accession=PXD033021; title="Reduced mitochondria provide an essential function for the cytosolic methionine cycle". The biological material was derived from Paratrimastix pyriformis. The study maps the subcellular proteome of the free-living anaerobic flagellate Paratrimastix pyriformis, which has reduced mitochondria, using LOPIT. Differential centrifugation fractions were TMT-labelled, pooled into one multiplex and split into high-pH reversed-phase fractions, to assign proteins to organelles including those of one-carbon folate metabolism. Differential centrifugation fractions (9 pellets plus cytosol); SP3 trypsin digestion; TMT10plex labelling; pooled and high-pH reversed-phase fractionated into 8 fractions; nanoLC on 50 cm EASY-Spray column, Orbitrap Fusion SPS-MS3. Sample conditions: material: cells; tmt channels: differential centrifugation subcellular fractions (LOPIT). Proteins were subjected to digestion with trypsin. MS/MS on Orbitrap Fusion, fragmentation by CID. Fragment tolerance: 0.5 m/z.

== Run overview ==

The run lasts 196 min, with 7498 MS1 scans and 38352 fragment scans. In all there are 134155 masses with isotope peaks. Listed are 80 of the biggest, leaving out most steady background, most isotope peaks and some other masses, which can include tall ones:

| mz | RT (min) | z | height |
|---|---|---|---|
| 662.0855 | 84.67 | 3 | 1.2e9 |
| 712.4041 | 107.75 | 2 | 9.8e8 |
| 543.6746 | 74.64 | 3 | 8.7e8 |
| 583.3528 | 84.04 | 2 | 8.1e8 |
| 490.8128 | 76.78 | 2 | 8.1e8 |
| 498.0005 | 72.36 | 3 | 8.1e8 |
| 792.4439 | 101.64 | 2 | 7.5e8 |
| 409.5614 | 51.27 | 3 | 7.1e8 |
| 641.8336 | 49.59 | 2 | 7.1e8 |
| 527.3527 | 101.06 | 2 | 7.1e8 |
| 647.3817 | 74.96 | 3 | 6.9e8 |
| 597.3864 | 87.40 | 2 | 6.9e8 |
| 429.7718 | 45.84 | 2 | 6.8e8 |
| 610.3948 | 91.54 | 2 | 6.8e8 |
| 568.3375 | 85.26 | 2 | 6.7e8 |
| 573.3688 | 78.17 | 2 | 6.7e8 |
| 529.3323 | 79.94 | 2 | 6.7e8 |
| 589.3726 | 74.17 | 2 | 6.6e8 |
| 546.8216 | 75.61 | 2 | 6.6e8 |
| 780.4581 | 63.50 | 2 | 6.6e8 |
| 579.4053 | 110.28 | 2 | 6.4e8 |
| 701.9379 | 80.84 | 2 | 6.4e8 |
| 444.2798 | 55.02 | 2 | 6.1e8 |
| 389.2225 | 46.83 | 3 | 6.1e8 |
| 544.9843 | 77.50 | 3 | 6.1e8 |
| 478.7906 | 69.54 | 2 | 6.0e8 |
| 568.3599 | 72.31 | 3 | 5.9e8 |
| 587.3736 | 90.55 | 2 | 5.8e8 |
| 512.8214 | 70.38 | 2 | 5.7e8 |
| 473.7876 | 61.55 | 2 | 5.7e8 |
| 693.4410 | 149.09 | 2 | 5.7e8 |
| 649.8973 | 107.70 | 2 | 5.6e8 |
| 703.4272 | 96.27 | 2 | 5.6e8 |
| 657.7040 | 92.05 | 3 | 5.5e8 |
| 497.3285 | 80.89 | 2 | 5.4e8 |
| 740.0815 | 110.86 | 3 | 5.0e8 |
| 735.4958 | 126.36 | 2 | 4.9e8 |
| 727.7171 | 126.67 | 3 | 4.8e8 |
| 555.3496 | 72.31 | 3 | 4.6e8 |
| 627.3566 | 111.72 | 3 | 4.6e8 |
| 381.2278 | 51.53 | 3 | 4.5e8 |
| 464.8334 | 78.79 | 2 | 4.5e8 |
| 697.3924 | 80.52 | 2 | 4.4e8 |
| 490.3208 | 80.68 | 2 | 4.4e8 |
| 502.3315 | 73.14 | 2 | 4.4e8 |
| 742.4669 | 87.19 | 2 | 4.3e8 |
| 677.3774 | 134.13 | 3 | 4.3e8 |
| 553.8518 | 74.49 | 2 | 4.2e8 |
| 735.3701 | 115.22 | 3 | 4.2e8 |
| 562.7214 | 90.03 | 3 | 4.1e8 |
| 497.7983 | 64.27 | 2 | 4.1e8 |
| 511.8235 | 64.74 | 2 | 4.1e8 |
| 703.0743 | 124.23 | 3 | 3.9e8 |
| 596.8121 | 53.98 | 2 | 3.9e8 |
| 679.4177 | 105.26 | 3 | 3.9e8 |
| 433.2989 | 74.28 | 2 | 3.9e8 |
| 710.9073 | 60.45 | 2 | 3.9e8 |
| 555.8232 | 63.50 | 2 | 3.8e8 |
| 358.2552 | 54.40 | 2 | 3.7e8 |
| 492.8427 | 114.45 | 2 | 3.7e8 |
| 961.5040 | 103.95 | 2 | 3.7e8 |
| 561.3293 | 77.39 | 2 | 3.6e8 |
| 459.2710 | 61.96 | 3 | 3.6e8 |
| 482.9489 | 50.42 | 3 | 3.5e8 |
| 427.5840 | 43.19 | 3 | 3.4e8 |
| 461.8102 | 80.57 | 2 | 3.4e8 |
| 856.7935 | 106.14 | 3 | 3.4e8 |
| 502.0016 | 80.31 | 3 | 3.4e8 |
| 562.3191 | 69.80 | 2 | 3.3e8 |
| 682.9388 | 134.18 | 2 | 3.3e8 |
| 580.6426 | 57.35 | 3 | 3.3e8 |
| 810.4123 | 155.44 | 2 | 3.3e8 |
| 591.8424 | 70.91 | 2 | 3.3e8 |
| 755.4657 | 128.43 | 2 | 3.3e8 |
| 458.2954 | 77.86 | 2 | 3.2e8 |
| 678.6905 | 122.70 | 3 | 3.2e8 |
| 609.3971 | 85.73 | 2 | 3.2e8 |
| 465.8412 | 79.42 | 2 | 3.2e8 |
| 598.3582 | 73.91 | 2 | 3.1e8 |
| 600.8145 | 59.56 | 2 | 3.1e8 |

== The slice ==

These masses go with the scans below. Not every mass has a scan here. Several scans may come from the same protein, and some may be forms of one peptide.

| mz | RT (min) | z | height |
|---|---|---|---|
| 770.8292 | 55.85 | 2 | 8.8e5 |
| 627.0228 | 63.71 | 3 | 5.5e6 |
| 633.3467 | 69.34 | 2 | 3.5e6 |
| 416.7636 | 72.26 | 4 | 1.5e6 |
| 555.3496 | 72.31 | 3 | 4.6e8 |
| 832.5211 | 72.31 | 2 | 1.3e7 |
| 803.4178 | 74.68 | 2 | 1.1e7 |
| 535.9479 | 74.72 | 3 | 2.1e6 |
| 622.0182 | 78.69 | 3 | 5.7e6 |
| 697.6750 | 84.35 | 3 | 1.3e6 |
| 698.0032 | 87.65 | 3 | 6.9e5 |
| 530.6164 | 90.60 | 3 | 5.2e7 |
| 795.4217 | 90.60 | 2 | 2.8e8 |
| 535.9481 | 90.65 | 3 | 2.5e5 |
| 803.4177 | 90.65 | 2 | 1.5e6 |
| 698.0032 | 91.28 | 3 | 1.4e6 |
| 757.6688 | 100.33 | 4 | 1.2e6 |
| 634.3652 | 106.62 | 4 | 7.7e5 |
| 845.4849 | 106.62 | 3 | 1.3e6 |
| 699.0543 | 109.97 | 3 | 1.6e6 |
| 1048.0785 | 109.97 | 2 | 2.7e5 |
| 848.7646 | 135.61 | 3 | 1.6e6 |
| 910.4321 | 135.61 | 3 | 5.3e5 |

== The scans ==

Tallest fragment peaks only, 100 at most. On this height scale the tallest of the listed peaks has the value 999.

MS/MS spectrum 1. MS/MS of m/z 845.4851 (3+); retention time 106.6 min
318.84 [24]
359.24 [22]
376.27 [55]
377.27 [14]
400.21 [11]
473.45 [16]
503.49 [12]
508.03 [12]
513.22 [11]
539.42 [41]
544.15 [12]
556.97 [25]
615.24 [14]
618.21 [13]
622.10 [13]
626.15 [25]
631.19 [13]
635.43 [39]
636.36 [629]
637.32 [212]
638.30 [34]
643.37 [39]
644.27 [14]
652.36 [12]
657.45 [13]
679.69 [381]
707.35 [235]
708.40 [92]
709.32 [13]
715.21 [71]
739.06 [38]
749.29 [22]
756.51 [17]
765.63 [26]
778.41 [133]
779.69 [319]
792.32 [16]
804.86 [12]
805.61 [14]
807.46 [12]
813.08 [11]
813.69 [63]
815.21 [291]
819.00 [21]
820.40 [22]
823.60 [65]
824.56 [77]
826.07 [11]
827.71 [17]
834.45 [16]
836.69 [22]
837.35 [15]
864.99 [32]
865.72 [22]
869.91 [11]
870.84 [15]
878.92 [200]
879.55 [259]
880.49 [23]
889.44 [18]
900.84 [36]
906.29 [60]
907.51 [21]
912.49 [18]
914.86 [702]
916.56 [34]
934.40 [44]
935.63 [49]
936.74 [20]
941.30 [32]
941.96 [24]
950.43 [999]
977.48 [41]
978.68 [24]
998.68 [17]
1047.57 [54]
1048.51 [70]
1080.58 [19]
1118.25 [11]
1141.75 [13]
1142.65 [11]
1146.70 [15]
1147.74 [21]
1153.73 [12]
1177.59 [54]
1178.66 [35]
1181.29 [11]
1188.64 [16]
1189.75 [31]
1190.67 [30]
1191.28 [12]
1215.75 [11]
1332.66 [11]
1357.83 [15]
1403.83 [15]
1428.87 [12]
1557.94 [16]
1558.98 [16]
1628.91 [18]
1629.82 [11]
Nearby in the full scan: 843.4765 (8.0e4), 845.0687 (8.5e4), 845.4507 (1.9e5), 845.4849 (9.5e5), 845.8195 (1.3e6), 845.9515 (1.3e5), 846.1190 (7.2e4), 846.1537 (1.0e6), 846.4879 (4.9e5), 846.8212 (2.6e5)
Call: (tmt)-AVIRPYLVTDAEAQAAPYK(tmt) - 99%
Assigned peaks:
m/z 950.43: b16^2
m/z 914.86: b15^2
m/z 636.36: y3
m/z 679.69: b10^2
m/z 779.69: b12^2
m/z 815.21: b13^2
m/z 707.35: y4
m/z 637.32: y3 M+1
m/z 878.92: b14^2
m/z 778.41: y5
m/z 708.40: y4 M+1
m/z 376.27: y1
m/z 1177.59: y9
m/z 539.42: y2
m/z 977.48: y7
m/z 1178.66: y9 M+1
m/z 318.84: y3^2
m/z 978.68: y7 M+1
m/z 359.24: y1-17
m/z 1628.91: b13
m/z 377.27: y1 M+1
m/z 1629.82: b13 M+1

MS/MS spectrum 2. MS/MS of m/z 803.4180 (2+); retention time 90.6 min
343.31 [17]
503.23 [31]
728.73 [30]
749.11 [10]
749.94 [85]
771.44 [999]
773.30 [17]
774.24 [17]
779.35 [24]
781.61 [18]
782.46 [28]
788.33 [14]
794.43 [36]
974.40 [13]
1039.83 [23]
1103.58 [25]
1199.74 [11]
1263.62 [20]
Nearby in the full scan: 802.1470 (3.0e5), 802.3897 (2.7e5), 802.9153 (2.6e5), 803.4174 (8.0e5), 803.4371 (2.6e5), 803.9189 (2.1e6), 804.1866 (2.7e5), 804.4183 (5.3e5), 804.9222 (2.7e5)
Call: (tmt)-LC(cam)PGGIM(ox)PTSTAR - 90%
Assigned peaks:
m/z 794.43: precursor-18^2
m/z 503.23: b2
m/z 1103.58: y11
m/z 779.35: y7
m/z 1263.62: y12
m/z 343.31: b1

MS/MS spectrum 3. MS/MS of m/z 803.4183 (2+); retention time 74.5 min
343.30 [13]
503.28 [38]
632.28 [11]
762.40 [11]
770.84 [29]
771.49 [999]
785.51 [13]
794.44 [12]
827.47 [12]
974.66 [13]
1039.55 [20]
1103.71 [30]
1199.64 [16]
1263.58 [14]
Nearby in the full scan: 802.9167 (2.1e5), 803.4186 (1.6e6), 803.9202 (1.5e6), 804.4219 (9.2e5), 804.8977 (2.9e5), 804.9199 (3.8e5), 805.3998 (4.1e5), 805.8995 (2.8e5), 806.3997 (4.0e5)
Same precursor as scan 2, but 16 min earlier. The peaks in common include that scan's b1, b2, y11 and y12.
Call: (tmt)-LC(cam)PGGIM(ox)PTSTAR - 90%
Assigned peaks:
m/z 503.28: b2
m/z 1103.71: y11
m/z 1263.58: y12
m/z 343.30: b1
m/z 827.47: b6

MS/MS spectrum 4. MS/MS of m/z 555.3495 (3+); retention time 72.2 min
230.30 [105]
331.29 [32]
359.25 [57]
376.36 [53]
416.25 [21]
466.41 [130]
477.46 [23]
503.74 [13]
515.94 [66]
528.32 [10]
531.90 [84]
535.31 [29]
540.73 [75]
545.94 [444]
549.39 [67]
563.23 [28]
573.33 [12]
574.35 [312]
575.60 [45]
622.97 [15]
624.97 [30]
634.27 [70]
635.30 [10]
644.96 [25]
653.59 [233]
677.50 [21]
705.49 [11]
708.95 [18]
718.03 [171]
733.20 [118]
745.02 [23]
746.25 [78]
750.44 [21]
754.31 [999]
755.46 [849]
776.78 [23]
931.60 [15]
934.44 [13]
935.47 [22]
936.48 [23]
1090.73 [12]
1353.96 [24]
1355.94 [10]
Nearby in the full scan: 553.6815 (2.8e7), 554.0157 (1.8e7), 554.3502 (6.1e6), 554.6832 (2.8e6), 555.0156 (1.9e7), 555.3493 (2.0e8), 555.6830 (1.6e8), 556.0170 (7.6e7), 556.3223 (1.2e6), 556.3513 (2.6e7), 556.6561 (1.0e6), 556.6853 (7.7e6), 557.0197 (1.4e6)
Call: (tmt)-EGFAVK(tmt)PTK(tmt) - 99%
Assigned peaks:
m/z 545.94: b6^2
m/z 574.35: y3
m/z 653.59: y8^2
m/z 466.41: y4^2
m/z 733.20: b5
m/z 230.30: y2-18^2
m/z 634.27: b4
m/z 549.39: precursor-18^3
m/z 515.94: y5^2
m/z 376.36: y1
m/z 331.29: a1
m/z 624.97: y7^2
m/z 535.31: a3
m/z 563.23: b3
m/z 477.46: y2
m/z 416.25: b2
m/z 931.60: y4
m/z 1090.73: b6
m/z 635.30: b4 M+1

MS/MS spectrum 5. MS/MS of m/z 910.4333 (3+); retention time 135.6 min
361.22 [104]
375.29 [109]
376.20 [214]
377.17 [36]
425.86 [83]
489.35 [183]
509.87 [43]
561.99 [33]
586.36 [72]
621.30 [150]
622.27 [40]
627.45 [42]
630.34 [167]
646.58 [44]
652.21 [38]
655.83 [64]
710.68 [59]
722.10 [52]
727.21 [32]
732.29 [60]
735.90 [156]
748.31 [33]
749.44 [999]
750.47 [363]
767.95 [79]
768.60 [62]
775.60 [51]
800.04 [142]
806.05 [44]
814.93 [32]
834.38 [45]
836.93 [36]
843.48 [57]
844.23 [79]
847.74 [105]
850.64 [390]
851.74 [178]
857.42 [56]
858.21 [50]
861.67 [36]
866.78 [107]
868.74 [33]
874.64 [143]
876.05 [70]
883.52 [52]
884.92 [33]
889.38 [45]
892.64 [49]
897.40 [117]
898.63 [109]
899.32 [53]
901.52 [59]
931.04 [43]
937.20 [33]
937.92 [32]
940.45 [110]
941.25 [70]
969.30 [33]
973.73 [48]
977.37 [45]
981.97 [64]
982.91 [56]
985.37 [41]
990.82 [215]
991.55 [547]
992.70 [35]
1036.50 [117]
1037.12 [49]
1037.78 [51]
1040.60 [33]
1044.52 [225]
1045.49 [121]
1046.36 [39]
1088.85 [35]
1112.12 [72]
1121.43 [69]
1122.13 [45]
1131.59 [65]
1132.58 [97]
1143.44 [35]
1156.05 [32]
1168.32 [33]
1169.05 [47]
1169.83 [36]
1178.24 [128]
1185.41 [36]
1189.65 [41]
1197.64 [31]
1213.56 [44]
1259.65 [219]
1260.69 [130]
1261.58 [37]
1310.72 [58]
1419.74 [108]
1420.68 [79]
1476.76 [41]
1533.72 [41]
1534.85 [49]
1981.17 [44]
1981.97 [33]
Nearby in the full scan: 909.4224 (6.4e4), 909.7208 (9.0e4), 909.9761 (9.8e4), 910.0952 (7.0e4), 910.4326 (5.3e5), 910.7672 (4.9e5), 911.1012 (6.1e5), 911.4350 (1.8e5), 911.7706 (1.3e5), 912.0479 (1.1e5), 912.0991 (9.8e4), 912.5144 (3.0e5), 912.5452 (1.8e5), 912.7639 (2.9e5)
Call: (tmt)-MPYFEFSGAC(cam)GGC(cam)GETPYLK(tmt) - 99%
Assigned peaks:
m/z 749.44: y4
m/z 850.64: y5
m/z 750.47: y4 M+1
m/z 1044.52: b6
m/z 1259.65: b9
m/z 990.82: b16^2
m/z 376.20: y1
m/z 489.35: y2
m/z 851.74: y5 M+1
m/z 630.34: b9^2
m/z 735.90: y11^2
m/z 621.30: b3
m/z 800.04: y13^2
m/z 1260.69: b9 M+1
m/z 1045.49: b6 M+1
m/z 897.40: b5
m/z 1036.50: y7
m/z 940.45: b15^2
m/z 375.29: y4^2
m/z 1419.74: b10
m/z 866.78: b14-18^2
m/z 847.74: b13^2
m/z 361.22: b1
m/z 425.86: y5^2
m/z 1420.68: b10 M+1
m/z 876.05: b14^2
m/z 1131.59: b7
m/z 655.83: y10^2
m/z 1310.72: y10
m/z 843.48: y14^2
m/z 1534.85: b12 M+1
m/z 1476.76: b11
m/z 1533.72: b12
m/z 622.27: b3 M+1
m/z 377.17: y1 M+1

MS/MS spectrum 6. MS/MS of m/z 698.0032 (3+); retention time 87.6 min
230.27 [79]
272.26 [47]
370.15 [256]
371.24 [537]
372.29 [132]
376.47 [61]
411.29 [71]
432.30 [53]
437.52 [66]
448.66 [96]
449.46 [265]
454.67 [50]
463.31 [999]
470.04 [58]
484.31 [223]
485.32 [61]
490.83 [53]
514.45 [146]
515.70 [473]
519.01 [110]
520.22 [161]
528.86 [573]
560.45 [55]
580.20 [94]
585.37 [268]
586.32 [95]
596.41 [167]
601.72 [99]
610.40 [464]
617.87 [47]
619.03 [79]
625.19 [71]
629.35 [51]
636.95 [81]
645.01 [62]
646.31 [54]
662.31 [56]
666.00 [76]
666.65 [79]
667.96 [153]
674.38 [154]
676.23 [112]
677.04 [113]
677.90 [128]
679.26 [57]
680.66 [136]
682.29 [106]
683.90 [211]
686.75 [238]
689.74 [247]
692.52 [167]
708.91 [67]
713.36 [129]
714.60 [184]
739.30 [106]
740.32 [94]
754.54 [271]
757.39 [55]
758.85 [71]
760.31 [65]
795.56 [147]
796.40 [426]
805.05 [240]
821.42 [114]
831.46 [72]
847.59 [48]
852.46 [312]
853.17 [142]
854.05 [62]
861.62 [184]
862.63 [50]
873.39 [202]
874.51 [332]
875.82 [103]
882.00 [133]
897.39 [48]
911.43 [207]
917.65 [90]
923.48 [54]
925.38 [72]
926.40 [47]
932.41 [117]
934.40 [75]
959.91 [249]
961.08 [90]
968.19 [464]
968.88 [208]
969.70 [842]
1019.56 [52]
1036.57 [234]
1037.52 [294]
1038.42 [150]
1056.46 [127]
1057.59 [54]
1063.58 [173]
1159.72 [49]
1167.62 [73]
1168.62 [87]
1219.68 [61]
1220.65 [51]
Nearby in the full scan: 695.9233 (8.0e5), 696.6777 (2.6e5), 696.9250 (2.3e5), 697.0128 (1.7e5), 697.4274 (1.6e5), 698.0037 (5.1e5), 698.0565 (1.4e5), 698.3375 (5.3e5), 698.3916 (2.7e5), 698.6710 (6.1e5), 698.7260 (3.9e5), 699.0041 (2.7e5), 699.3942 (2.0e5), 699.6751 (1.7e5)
Call: (tmt)-Q(deam)HENWMYC(cam)QTLPVR - 85% or (tmt)-QHEN(deam)WMYC(cam)QTLPVR - 10%
Assigned peaks (top candidate):
m/z 463.31: b5^2
m/z 528.86: b6^2
m/z 371.24: y3
m/z 610.40: b7^2
m/z 852.46: b11-18^2
m/z 754.54: b9^2
m/z 585.37: y5
m/z 370.15: b4^2
m/z 959.91: b13^2
m/z 805.05: b10^2
m/z 1036.57: y8
m/z 484.31: y4
m/z 873.39: y7
m/z 861.62: b11^2
m/z 372.29: y3 M+1
m/z 713.36: y6
m/z 1056.46: b6
m/z 519.01: y8^2
m/z 739.30: b4
m/z 586.32: y5 M+1
m/z 1167.62: y9
m/z 925.38: b5
m/z 625.19: b3
m/z 485.32: y4 M+1
m/z 1219.68: b7
m/z 1057.59: b6 M+1
m/z 1220.65: b7 M+1
m/z 926.40: b5 M+1

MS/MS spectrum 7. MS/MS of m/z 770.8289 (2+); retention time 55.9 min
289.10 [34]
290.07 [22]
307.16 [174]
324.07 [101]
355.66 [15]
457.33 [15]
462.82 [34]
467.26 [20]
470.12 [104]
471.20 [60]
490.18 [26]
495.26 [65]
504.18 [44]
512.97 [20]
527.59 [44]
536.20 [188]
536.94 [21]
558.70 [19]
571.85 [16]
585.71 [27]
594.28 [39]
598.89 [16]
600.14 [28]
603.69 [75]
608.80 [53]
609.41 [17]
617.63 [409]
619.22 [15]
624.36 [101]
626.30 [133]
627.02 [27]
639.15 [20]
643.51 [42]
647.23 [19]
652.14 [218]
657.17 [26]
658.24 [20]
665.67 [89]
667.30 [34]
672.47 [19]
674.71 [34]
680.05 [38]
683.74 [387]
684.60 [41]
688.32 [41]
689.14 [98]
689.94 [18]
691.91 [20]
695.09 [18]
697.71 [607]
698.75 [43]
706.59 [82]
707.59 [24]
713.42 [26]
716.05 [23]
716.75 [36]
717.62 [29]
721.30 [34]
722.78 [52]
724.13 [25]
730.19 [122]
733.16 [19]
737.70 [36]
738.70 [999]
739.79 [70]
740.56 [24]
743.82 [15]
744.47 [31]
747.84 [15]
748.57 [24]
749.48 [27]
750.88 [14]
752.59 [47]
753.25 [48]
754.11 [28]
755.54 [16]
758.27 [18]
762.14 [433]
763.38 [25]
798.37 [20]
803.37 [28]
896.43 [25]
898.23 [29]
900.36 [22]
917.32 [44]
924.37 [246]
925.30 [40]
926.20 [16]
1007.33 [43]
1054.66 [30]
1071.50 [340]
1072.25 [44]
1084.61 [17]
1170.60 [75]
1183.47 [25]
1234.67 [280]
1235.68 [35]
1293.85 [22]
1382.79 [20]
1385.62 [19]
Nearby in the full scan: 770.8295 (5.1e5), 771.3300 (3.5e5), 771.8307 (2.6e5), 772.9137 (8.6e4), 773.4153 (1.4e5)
Call: (tmt)-QHENWM(ox)YC(cam)Q - 99%
Assigned peaks:
m/z 697.71: b8^2
m/z 762.14: precursor-18^2
m/z 617.63: y4 or b7^2
m/z 1071.50: b6
m/z 1234.67: b7
m/z 924.37: b5
m/z 536.20: b6^2
m/z 307.16: y2
m/z 470.12: y3
m/z 624.36: b3
m/z 495.26: b2
m/z 917.32: y6
m/z 925.30: b5 M+1
m/z 1235.68: b7 M+1
m/z 721.30: b4-17
m/z 289.10: y2-18
m/z 803.37: y5
m/z 600.14: y4-17
m/z 1183.47: y8
m/z 900.36: y6-17

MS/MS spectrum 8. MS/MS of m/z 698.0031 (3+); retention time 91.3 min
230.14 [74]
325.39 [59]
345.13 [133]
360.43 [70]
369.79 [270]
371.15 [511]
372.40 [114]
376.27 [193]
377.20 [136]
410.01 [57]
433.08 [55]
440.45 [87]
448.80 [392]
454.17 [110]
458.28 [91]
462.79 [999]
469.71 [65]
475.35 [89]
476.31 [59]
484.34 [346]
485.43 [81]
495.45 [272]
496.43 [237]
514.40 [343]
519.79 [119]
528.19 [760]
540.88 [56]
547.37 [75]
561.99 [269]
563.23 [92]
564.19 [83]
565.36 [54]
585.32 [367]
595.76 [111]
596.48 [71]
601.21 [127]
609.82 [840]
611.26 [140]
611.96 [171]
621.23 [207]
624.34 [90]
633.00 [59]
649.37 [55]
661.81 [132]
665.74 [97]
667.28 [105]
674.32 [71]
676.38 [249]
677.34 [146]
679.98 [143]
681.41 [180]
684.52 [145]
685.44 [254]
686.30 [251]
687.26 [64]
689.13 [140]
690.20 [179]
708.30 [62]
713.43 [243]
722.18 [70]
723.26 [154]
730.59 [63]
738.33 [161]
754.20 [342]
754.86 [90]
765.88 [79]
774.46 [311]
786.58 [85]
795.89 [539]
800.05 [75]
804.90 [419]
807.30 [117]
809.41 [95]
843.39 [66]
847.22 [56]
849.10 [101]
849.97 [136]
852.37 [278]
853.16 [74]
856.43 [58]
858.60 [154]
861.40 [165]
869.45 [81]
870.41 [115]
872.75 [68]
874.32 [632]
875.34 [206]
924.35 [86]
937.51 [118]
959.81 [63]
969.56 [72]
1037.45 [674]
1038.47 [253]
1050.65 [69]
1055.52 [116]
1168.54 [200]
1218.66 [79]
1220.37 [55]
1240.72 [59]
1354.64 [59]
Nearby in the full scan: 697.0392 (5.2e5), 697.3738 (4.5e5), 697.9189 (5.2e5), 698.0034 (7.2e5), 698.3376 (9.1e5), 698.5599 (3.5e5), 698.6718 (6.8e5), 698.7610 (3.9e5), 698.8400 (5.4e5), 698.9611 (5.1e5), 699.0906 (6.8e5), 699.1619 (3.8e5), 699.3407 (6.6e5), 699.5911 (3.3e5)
Same precursor as scan 6, but 4 min later. A modification may sit on another residue here, which would move the fragments between the two sites. Recurring here: scan 6's b4^2, b9^2, b10^2, b11^2, y3, y4 and y5.
Call: (tmt)-QHENWMYC(cam)Q(deam)TLPVR - 99%
Assigned peaks:
m/z 462.79: b5^2
m/z 609.82: b7^2
m/z 528.19: b6^2
m/z 1037.45: y8
m/z 874.32: y7
m/z 795.89: b10-18^2
m/z 371.15: y3
m/z 804.90: b10^2
m/z 585.32: y5
m/z 484.34: y4
m/z 754.20: b9^2
m/z 852.37: b11-18^2
m/z 369.79: b4^2
m/z 875.34: y7 M+1
m/z 1168.54: y9
m/z 690.20: b8^2
m/z 861.40: b11^2
m/z 738.33: b4
m/z 1055.52: b6
m/z 624.34: b3
m/z 924.35: b5
m/z 485.43: y4 M+1
m/z 1218.66: b7
m/z 1354.64: y10
m/z 856.43: y7-18

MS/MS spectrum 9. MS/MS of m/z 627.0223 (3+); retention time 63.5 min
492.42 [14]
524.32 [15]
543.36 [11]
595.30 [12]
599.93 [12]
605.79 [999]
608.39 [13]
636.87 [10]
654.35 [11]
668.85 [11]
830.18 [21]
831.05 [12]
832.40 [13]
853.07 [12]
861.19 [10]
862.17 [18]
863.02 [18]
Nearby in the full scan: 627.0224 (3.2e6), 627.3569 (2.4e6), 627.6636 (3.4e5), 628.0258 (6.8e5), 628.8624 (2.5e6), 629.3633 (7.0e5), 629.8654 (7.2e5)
Call: (tmt)-ALEM(ox)K(tmt)PYPTQAR - 90%
Assigned peaks: no ion series assigned

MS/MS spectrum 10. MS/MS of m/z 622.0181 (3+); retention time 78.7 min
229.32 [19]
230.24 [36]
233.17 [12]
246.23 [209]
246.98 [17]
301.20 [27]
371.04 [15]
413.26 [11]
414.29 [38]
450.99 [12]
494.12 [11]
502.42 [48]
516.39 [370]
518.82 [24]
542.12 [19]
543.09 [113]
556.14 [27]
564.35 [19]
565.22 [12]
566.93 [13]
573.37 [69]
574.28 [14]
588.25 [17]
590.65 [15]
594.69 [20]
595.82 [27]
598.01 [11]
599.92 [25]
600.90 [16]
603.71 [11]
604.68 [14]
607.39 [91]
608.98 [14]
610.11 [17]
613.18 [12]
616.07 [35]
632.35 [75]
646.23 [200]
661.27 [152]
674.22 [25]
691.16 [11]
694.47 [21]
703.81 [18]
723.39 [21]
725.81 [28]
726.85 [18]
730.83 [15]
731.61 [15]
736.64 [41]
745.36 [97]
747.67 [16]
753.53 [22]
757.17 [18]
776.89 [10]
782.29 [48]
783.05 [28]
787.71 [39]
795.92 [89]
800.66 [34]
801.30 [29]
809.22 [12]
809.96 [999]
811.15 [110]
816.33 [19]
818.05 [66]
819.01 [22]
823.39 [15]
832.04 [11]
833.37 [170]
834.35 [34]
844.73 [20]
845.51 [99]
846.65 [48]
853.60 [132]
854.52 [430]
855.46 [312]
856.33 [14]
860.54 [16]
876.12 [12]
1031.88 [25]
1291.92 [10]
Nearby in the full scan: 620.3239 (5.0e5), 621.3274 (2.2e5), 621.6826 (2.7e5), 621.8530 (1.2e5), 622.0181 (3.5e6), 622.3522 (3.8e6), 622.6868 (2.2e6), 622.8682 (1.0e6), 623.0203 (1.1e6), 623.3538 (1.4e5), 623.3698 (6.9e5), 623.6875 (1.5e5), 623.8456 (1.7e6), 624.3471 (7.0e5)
Call: (tmt)-ALEMK(tmt)PYPTQ(deam)AR - 99%
Assigned peaks:
m/z 809.96: b10^2
m/z 516.39: b5^2
m/z 246.23: y2
m/z 646.23: b7^2 or a4
m/z 833.37: y7
m/z 661.27: y9^2
m/z 543.09: b3
m/z 845.51: b11^2
m/z 745.36: b9^2
m/z 573.37: y5
m/z 414.29: b2
m/z 616.07: precursor-18^3
m/z 834.35: y7 M+1
m/z 725.81: y10^2
m/z 301.20: b1
m/z 595.82: y8^2
m/z 1031.88: b5
m/z 674.22: b4
m/z 574.28: y5 M+1

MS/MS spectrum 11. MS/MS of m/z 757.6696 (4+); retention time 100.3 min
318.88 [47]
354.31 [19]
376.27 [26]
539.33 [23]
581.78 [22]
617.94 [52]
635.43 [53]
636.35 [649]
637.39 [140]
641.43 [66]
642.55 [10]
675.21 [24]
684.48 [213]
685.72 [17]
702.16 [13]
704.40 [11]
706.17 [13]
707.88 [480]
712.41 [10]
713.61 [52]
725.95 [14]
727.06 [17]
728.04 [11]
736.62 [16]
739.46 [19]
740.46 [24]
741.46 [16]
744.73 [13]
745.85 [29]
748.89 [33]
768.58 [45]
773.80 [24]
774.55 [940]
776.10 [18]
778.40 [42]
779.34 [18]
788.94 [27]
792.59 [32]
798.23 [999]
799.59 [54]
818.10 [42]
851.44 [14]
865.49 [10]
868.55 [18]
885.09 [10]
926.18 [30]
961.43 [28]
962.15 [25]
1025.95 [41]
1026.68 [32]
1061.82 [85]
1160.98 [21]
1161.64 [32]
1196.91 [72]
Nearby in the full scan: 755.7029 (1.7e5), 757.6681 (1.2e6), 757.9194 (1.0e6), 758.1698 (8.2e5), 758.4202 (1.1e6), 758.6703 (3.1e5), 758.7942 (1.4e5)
Compared with scan 1, the neutral mass is about 493.22 Da heavier. Shared peaks include scan 1's y1, y2, y3, y3^2 and y5. Moved by the same mass, divided by the ion's charge: that scan's b10^2 to 926.18 (b14^2 here), b12^2 to 1025.95 (b16^2 here), b13^2 to 1061.82 (b17^2 here), b16^2 to 1196.91 (b20^2 here).
Call: (tmt)-VC(cam)PHAVIRPYLVTDAEAQAAPYK(tmt) - 99%
Assigned peaks:
m/z 798.23: b20^3
m/z 774.55: b19^3
m/z 636.35: y3
m/z 684.48: b16^3
m/z 637.39: y3 M+1
m/z 1061.82: b17^2
m/z 1196.91: b20^2
m/z 318.88: y3^2
m/z 778.40: y5
m/z 818.10: b12^2
m/z 1025.95: b16^2
m/z 926.18: b14^2
m/z 961.43: b15^2
m/z 376.27: y1
m/z 539.33: y2
m/z 581.78: b8^2
m/z 779.34: y5 M+1

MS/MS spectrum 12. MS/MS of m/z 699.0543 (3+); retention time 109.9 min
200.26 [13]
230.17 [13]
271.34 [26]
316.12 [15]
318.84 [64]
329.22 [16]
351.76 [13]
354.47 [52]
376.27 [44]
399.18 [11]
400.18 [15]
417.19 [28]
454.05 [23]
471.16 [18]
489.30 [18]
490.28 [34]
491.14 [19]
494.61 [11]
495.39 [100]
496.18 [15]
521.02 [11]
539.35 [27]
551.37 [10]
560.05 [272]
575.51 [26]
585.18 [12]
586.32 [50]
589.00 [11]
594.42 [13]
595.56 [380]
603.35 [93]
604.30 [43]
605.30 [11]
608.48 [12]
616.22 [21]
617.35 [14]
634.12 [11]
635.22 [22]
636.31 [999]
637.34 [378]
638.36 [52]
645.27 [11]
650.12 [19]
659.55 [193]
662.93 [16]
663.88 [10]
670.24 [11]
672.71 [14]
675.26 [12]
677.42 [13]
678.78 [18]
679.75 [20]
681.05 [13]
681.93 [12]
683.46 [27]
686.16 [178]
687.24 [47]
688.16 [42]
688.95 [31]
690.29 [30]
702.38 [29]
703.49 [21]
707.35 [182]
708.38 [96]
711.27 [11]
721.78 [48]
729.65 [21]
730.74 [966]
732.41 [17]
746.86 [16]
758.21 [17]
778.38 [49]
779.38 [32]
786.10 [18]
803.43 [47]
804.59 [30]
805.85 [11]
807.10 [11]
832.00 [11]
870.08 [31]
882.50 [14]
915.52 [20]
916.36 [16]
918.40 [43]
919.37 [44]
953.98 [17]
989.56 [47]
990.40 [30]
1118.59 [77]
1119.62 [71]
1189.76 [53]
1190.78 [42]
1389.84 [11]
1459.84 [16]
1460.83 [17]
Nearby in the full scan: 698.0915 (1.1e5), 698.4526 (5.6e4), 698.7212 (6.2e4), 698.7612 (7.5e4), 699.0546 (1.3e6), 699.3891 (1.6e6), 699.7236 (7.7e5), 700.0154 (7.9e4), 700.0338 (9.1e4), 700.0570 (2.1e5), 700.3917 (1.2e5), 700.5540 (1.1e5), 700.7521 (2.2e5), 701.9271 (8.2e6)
Compared with scan 1, this peptide measures about 439.29 Da lighter. Shared peaks include scan 1's y1, y2, y3, y3^2, y4 and y5. Moved by the same mass, divided by the ion's charge: that scan's b12^2 to 560.05 (b8^2 here), b13 to 1189.76 (b9 here), b13^2 to 595.56 (b9^2 here), b14^2 to 659.55 (b10^2 here), b16^2 to 730.74 (b12^2 here).
Call: (tmt)-PYLVTDAEAQAAPYK(tmt) - 99%
Assigned peaks:
m/z 636.31: y3
m/z 730.74: b12^2
m/z 595.56: b9^2
m/z 637.34: y3 M+1
m/z 560.05: b8^2
m/z 659.55: b10^2
m/z 707.35: y4
m/z 686.16: b11-18^2
m/z 495.39: b7^2
m/z 708.38: y4 M+1
m/z 603.35: b3
m/z 1118.59: b8
m/z 318.84: y3^2
m/z 1189.76: b9
m/z 778.38: y5
m/z 989.56: b7
m/z 376.27: y1
m/z 604.30: b3 M+1
m/z 918.40: b6
m/z 1190.78: b9 M+1
m/z 490.28: b2
m/z 990.40: b7 M+1
m/z 690.29: y4-17
m/z 702.38: b4
m/z 539.35: y2

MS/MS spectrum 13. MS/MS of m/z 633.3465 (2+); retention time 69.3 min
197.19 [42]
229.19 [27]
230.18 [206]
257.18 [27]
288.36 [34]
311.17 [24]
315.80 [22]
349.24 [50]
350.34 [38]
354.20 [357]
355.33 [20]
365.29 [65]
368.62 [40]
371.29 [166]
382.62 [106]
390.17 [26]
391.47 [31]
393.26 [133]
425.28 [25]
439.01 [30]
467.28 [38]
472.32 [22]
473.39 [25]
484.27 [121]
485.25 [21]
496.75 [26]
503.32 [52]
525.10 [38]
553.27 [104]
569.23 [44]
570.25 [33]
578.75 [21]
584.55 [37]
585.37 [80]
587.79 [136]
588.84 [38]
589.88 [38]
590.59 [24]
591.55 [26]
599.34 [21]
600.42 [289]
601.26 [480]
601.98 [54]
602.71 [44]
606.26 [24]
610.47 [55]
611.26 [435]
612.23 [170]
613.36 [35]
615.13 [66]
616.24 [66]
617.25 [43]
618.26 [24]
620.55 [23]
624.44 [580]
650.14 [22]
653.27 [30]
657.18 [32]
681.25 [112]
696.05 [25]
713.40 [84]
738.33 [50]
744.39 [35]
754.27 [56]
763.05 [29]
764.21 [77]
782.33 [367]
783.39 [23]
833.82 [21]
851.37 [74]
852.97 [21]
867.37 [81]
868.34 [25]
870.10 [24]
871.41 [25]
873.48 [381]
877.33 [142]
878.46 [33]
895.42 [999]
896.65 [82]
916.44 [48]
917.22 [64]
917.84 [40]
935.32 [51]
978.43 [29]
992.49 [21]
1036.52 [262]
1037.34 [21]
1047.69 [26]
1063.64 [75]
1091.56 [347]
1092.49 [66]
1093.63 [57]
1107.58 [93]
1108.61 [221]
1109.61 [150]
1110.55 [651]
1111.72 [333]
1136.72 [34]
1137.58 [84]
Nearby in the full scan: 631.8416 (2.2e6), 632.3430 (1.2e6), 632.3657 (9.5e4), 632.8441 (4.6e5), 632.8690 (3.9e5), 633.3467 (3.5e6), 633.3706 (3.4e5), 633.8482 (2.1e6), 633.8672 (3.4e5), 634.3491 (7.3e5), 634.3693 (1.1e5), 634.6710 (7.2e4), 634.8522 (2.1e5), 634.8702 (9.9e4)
Against scan 8, this peptide measures about 826.31 Da lighter. Recurring here: scan 8's y3, y4 and y5.
Call: (tmt)-YC(cam)QTLPVR - 99%
Assigned peaks:
m/z 895.42: b5
m/z 624.44: precursor-18^2
m/z 873.48: y7
m/z 782.33: b4
m/z 354.20: y3-17
m/z 1091.56: b7
m/z 371.29: y3
m/z 877.33: b5-18
m/z 393.26: b1
m/z 484.27: y4
m/z 681.25: b3
m/z 553.27: b2
m/z 713.40: y6
m/z 585.37: y5
m/z 1092.49: b7 M+1
m/z 365.29: a1
m/z 467.28: y4-17
m/z 653.27: a3
m/z 257.18: y2-17
m/z 783.39: b4 M+1
m/z 992.49: b6
m/z 485.25: y4 M+1
m/z 355.33: y3-17 M+1

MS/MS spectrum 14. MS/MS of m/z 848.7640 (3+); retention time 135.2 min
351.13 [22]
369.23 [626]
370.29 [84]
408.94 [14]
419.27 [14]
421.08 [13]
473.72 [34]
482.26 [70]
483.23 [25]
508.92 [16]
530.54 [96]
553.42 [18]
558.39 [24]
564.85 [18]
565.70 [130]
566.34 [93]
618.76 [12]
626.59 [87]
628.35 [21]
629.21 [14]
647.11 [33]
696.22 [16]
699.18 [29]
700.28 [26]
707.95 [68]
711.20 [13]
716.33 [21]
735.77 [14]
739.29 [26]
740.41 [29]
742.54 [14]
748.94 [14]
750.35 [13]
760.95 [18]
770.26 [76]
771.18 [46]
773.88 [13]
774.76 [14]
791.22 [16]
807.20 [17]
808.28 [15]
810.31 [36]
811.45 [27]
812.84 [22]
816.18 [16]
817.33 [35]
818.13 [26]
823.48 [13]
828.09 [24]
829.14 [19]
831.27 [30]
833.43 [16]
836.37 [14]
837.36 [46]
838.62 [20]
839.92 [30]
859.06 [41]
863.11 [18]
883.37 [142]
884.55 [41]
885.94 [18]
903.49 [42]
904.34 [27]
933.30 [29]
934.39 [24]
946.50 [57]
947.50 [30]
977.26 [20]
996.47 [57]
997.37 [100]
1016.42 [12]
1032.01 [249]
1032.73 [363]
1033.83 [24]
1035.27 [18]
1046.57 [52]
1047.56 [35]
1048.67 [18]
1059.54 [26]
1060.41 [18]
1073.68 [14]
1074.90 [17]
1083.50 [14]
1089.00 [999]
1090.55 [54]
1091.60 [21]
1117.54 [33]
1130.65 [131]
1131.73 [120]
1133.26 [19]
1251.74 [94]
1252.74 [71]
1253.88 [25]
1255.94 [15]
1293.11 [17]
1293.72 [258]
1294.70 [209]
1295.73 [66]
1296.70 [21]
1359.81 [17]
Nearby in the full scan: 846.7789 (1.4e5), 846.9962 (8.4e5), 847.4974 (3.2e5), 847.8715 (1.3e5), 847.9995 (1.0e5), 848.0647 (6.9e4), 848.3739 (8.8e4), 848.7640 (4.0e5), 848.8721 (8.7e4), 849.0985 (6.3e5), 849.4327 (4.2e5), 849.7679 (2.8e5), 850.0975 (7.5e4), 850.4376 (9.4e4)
Call: (tmt)-QAEC(cam)VELAYPASWADAALPPR - 99%
Assigned peaks:
m/z 1089.00: b18^2
m/z 369.23: y3
m/z 1293.72: b9
m/z 1032.01: b17^2
m/z 1294.70: b9 M+1
m/z 1130.65: b8
m/z 1251.74: y12
m/z 626.59: y12^2
m/z 370.29: y3 M+1
m/z 1252.74: y12 M+1
m/z 482.26: y4
m/z 707.95: y13^2
m/z 946.50: b6
m/z 903.49: b14^2
m/z 947.50: b6 M+1
m/z 1059.54: b7
m/z 483.23: y4 M+1
m/z 558.39: b3
m/z 1060.41: b7 M+1

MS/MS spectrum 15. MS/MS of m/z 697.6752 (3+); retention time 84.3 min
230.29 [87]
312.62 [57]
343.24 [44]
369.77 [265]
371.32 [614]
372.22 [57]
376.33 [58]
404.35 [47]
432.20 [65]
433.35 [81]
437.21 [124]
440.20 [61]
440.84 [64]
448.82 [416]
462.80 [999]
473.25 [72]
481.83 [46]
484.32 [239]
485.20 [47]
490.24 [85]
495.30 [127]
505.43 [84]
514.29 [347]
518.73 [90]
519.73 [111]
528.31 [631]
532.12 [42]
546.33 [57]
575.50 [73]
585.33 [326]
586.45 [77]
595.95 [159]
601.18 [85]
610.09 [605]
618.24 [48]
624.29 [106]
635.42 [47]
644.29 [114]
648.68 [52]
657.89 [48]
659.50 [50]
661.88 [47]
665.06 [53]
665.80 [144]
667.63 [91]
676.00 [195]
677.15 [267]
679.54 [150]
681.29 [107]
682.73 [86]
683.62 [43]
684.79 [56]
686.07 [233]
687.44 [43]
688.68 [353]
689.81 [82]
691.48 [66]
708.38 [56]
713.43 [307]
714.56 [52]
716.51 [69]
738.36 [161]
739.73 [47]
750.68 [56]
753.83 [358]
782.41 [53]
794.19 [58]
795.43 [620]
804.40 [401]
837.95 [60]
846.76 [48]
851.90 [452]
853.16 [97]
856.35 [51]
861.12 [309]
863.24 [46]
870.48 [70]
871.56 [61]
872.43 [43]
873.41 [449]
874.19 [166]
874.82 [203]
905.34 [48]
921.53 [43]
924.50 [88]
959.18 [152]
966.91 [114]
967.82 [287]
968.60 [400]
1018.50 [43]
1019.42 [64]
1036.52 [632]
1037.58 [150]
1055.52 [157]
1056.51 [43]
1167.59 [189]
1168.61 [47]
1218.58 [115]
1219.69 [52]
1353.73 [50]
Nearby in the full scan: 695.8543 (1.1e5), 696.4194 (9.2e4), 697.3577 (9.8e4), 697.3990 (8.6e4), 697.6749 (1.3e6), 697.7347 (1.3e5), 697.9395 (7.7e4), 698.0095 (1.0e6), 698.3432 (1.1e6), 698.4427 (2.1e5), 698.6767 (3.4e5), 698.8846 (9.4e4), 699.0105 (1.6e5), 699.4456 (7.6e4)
Compared with scan 8, this peptide measures about 0.98 Da lighter. Shared peaks include scan 8's b7, b7^2, b9^2, b10^2, b11^2, y3, y4 and y5.
Call: (tmt)-QHENWMYC(cam)QTLPVR - 99%
Assigned peaks:
m/z 462.80: b5^2
m/z 1036.52: y8
m/z 528.31: b6^2
m/z 795.43: b10-18^2
m/z 371.32: y3
m/z 610.09: b7^2
m/z 851.90: b11-18^2
m/z 873.41: y7
m/z 804.40: b10^2
m/z 753.83: b9^2
m/z 585.33: y5
m/z 861.12: b11^2
m/z 713.43: y6
m/z 677.15: y10^2
m/z 369.77: b4^2
m/z 484.32: y4
m/z 1167.59: y9
m/z 738.36: b4
m/z 1055.52: b6
m/z 959.18: b13^2
m/z 1037.58: y8 M+1
m/z 495.30: b2
m/z 437.21: y7^2
m/z 1218.58: b7
m/z 681.29: b8-17^2 or b8-18^2
m/z 624.29: b3
m/z 518.73: y8^2
m/z 924.50: b5
m/z 586.45: y5 M+1
m/z 372.22: y3 M+1
m/z 714.56: y6 M+1
m/z 1219.69: b7 M+1
m/z 1353.73: y10
m/z 485.20: y4 M+1
m/z 1168.61: y9 M+1
m/z 1018.50: y8-18
m/z 1056.51: b6 M+1

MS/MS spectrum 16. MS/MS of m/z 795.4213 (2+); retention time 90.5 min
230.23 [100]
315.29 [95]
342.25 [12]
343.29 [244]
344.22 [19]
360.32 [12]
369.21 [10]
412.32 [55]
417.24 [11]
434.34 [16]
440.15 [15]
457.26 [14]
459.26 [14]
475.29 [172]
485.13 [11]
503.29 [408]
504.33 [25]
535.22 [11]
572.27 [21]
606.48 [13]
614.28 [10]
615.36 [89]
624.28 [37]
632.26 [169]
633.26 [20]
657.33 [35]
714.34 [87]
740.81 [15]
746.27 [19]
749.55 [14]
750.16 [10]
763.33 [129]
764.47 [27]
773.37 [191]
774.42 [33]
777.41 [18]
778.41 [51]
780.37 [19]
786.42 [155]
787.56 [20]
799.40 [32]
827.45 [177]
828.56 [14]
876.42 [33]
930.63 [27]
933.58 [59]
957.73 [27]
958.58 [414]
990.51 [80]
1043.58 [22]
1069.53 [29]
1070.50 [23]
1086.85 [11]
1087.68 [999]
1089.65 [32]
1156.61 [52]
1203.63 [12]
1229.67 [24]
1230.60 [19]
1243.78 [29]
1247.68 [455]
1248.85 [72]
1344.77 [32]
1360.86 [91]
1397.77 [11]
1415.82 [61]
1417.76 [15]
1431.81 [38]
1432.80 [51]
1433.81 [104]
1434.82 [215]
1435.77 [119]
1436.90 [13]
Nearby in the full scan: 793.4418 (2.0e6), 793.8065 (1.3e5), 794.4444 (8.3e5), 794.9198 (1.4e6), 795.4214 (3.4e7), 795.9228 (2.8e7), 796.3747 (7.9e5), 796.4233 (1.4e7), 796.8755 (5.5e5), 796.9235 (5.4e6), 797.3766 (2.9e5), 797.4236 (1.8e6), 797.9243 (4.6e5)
Relative to scan 2, the neutral mass is about 15.99 Da lighter. Shared peaks include scan 2's b1 and b2. Moved by the same mass: scan 2's y7 to 763.33, y11 to 1087.68, y12 to 1247.68.
Call: (tmt)-LC(cam)PGGIMPTSTAR - 99%
Assigned peaks:
m/z 1087.68: y11
m/z 1247.68: y12
m/z 958.58: b7
m/z 503.29: b2
m/z 343.29: b1
m/z 827.45: b6
m/z 475.29: a2
m/z 632.26: y6
m/z 786.42: precursor-18^2
m/z 763.33: y7
m/z 315.29: a1
m/z 615.36: y6-17 or y12-18^2
m/z 714.34: b5
m/z 990.51: y10
m/z 1248.85: y12 M+1
m/z 1415.82: b12
m/z 933.58: y9
m/z 1156.61: b9
m/z 624.28: y12^2
m/z 657.33: b4
m/z 876.42: y8
m/z 799.40: a6
m/z 1344.77: b11
m/z 1243.78: b10
m/z 1069.53: y11-18
m/z 930.63: a7
m/z 764.47: y7 M+1
m/z 504.33: b2 M+1
m/z 1229.67: y12-18
m/z 572.27: a3
m/z 633.26: y6 M+1
m/z 828.56: b6 M+1

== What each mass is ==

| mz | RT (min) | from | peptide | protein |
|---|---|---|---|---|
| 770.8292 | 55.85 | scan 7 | (tmt)-QHENWM(ox)YC(cam)Q | Pyruvate:ferredoxin oxidoreductase (A0ABQ8UHW7) |
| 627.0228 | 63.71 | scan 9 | (tmt)-ALEM(ox)K(tmt)PYPTQAR | Pyruvate:ferredoxin oxidoreductase (A0ABQ8UHW7) |
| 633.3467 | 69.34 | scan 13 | (tmt)-YC(cam)QTLPVR | Pyruvate:ferredoxin oxidoreductase (A0ABQ8UHW7) |
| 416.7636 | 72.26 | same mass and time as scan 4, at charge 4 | (tmt)-EGFAVK(tmt)PTK(tmt) | Pyruvate:ferredoxin oxidoreductase (A0ABQ8UHW7) |
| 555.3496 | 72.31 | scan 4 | (tmt)-EGFAVK(tmt)PTK(tmt) | Pyruvate:ferredoxin oxidoreductase (A0ABQ8UHW7) |
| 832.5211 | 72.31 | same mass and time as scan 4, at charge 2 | (tmt)-EGFAVK(tmt)PTK(tmt) | Pyruvate:ferredoxin oxidoreductase (A0ABQ8UHW7) |
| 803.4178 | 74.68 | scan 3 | (tmt)-LC(cam)PGGIM(ox)PTSTAR | Pyruvate:ferredoxin oxidoreductase (A0ABQ8UHW7) |
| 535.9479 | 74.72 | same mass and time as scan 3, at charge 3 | (tmt)-LC(cam)PGGIM(ox)PTSTAR | Pyruvate:ferredoxin oxidoreductase (A0ABQ8UHW7) |
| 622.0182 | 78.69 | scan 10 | (tmt)-ALEMK(tmt)PYPTQ(deam)AR | Pyruvate:ferredoxin oxidoreductase (A0ABQ8UHW7) |
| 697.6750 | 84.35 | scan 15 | (tmt)-QHENWMYC(cam)QTLPVR | Pyruvate:ferredoxin oxidoreductase (A0ABQ8UHW7) |
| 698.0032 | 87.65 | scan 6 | (tmt)-Q(deam)HENWMYC(cam)QTLPVR (site uncertain) | Pyruvate:ferredoxin oxidoreductase (A0ABQ8UHW7) |
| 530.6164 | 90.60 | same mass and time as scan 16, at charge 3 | (tmt)-LC(cam)PGGIMPTSTAR | Pyruvate:ferredoxin oxidoreductase (A0ABQ8UHW7) |
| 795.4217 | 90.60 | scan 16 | (tmt)-LC(cam)PGGIMPTSTAR | Pyruvate:ferredoxin oxidoreductase (A0ABQ8UHW7) |
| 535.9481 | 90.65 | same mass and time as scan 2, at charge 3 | (tmt)-LC(cam)PGGIM(ox)PTSTAR | Pyruvate:ferredoxin oxidoreductase (A0ABQ8UHW7) |
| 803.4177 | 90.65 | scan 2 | (tmt)-LC(cam)PGGIM(ox)PTSTAR | Pyruvate:ferredoxin oxidoreductase (A0ABQ8UHW7) |
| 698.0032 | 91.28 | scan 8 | (tmt)-QHENWMYC(cam)Q(deam)TLPVR | Pyruvate:ferredoxin oxidoreductase (A0ABQ8UHW7) |
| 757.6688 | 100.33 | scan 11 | (tmt)-VC(cam)PHAVIRPYLVTDAEAQAAPYK(tmt) | Pyruvate:ferredoxin oxidoreductase (A0ABQ8UHW7) |
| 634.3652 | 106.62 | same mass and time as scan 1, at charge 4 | (tmt)-AVIRPYLVTDAEAQAAPYK(tmt) | Pyruvate:ferredoxin oxidoreductase (A0ABQ8UHW7) |
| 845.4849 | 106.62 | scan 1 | (tmt)-AVIRPYLVTDAEAQAAPYK(tmt) | Pyruvate:ferredoxin oxidoreductase (A0ABQ8UHW7) |
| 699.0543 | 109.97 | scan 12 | (tmt)-PYLVTDAEAQAAPYK(tmt) | Pyruvate:ferredoxin oxidoreductase (A0ABQ8UHW7) |
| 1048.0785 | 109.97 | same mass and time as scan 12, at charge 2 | (tmt)-PYLVTDAEAQAAPYK(tmt) | Pyruvate:ferredoxin oxidoreductase (A0ABQ8UHW7) |
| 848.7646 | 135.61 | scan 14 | (tmt)-QAEC(cam)VELAYPASWADAALPPR | Pyruvate:ferredoxin oxidoreductase (A0ABQ8UHW7) |
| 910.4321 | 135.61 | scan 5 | (tmt)-MPYFEFSGAC(cam)GGC(cam)GETPYLK(tmt) | Pyruvate:ferredoxin oxidoreductase (A0ABQ8UHW7) |

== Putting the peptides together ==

- Scans 1, 2, 3, 4, 5, 6, 7, 8, 9, 10, 11, 12, 13, 14, 15 and 16: 11 peptides of Pyruvate:ferredoxin oxidoreductase (PAPYR_5359, A0ABQ8UHW7). These scans cover residues 608-628, 661-673, 701-732, 764-789 and 809-828 of its 1200 residues.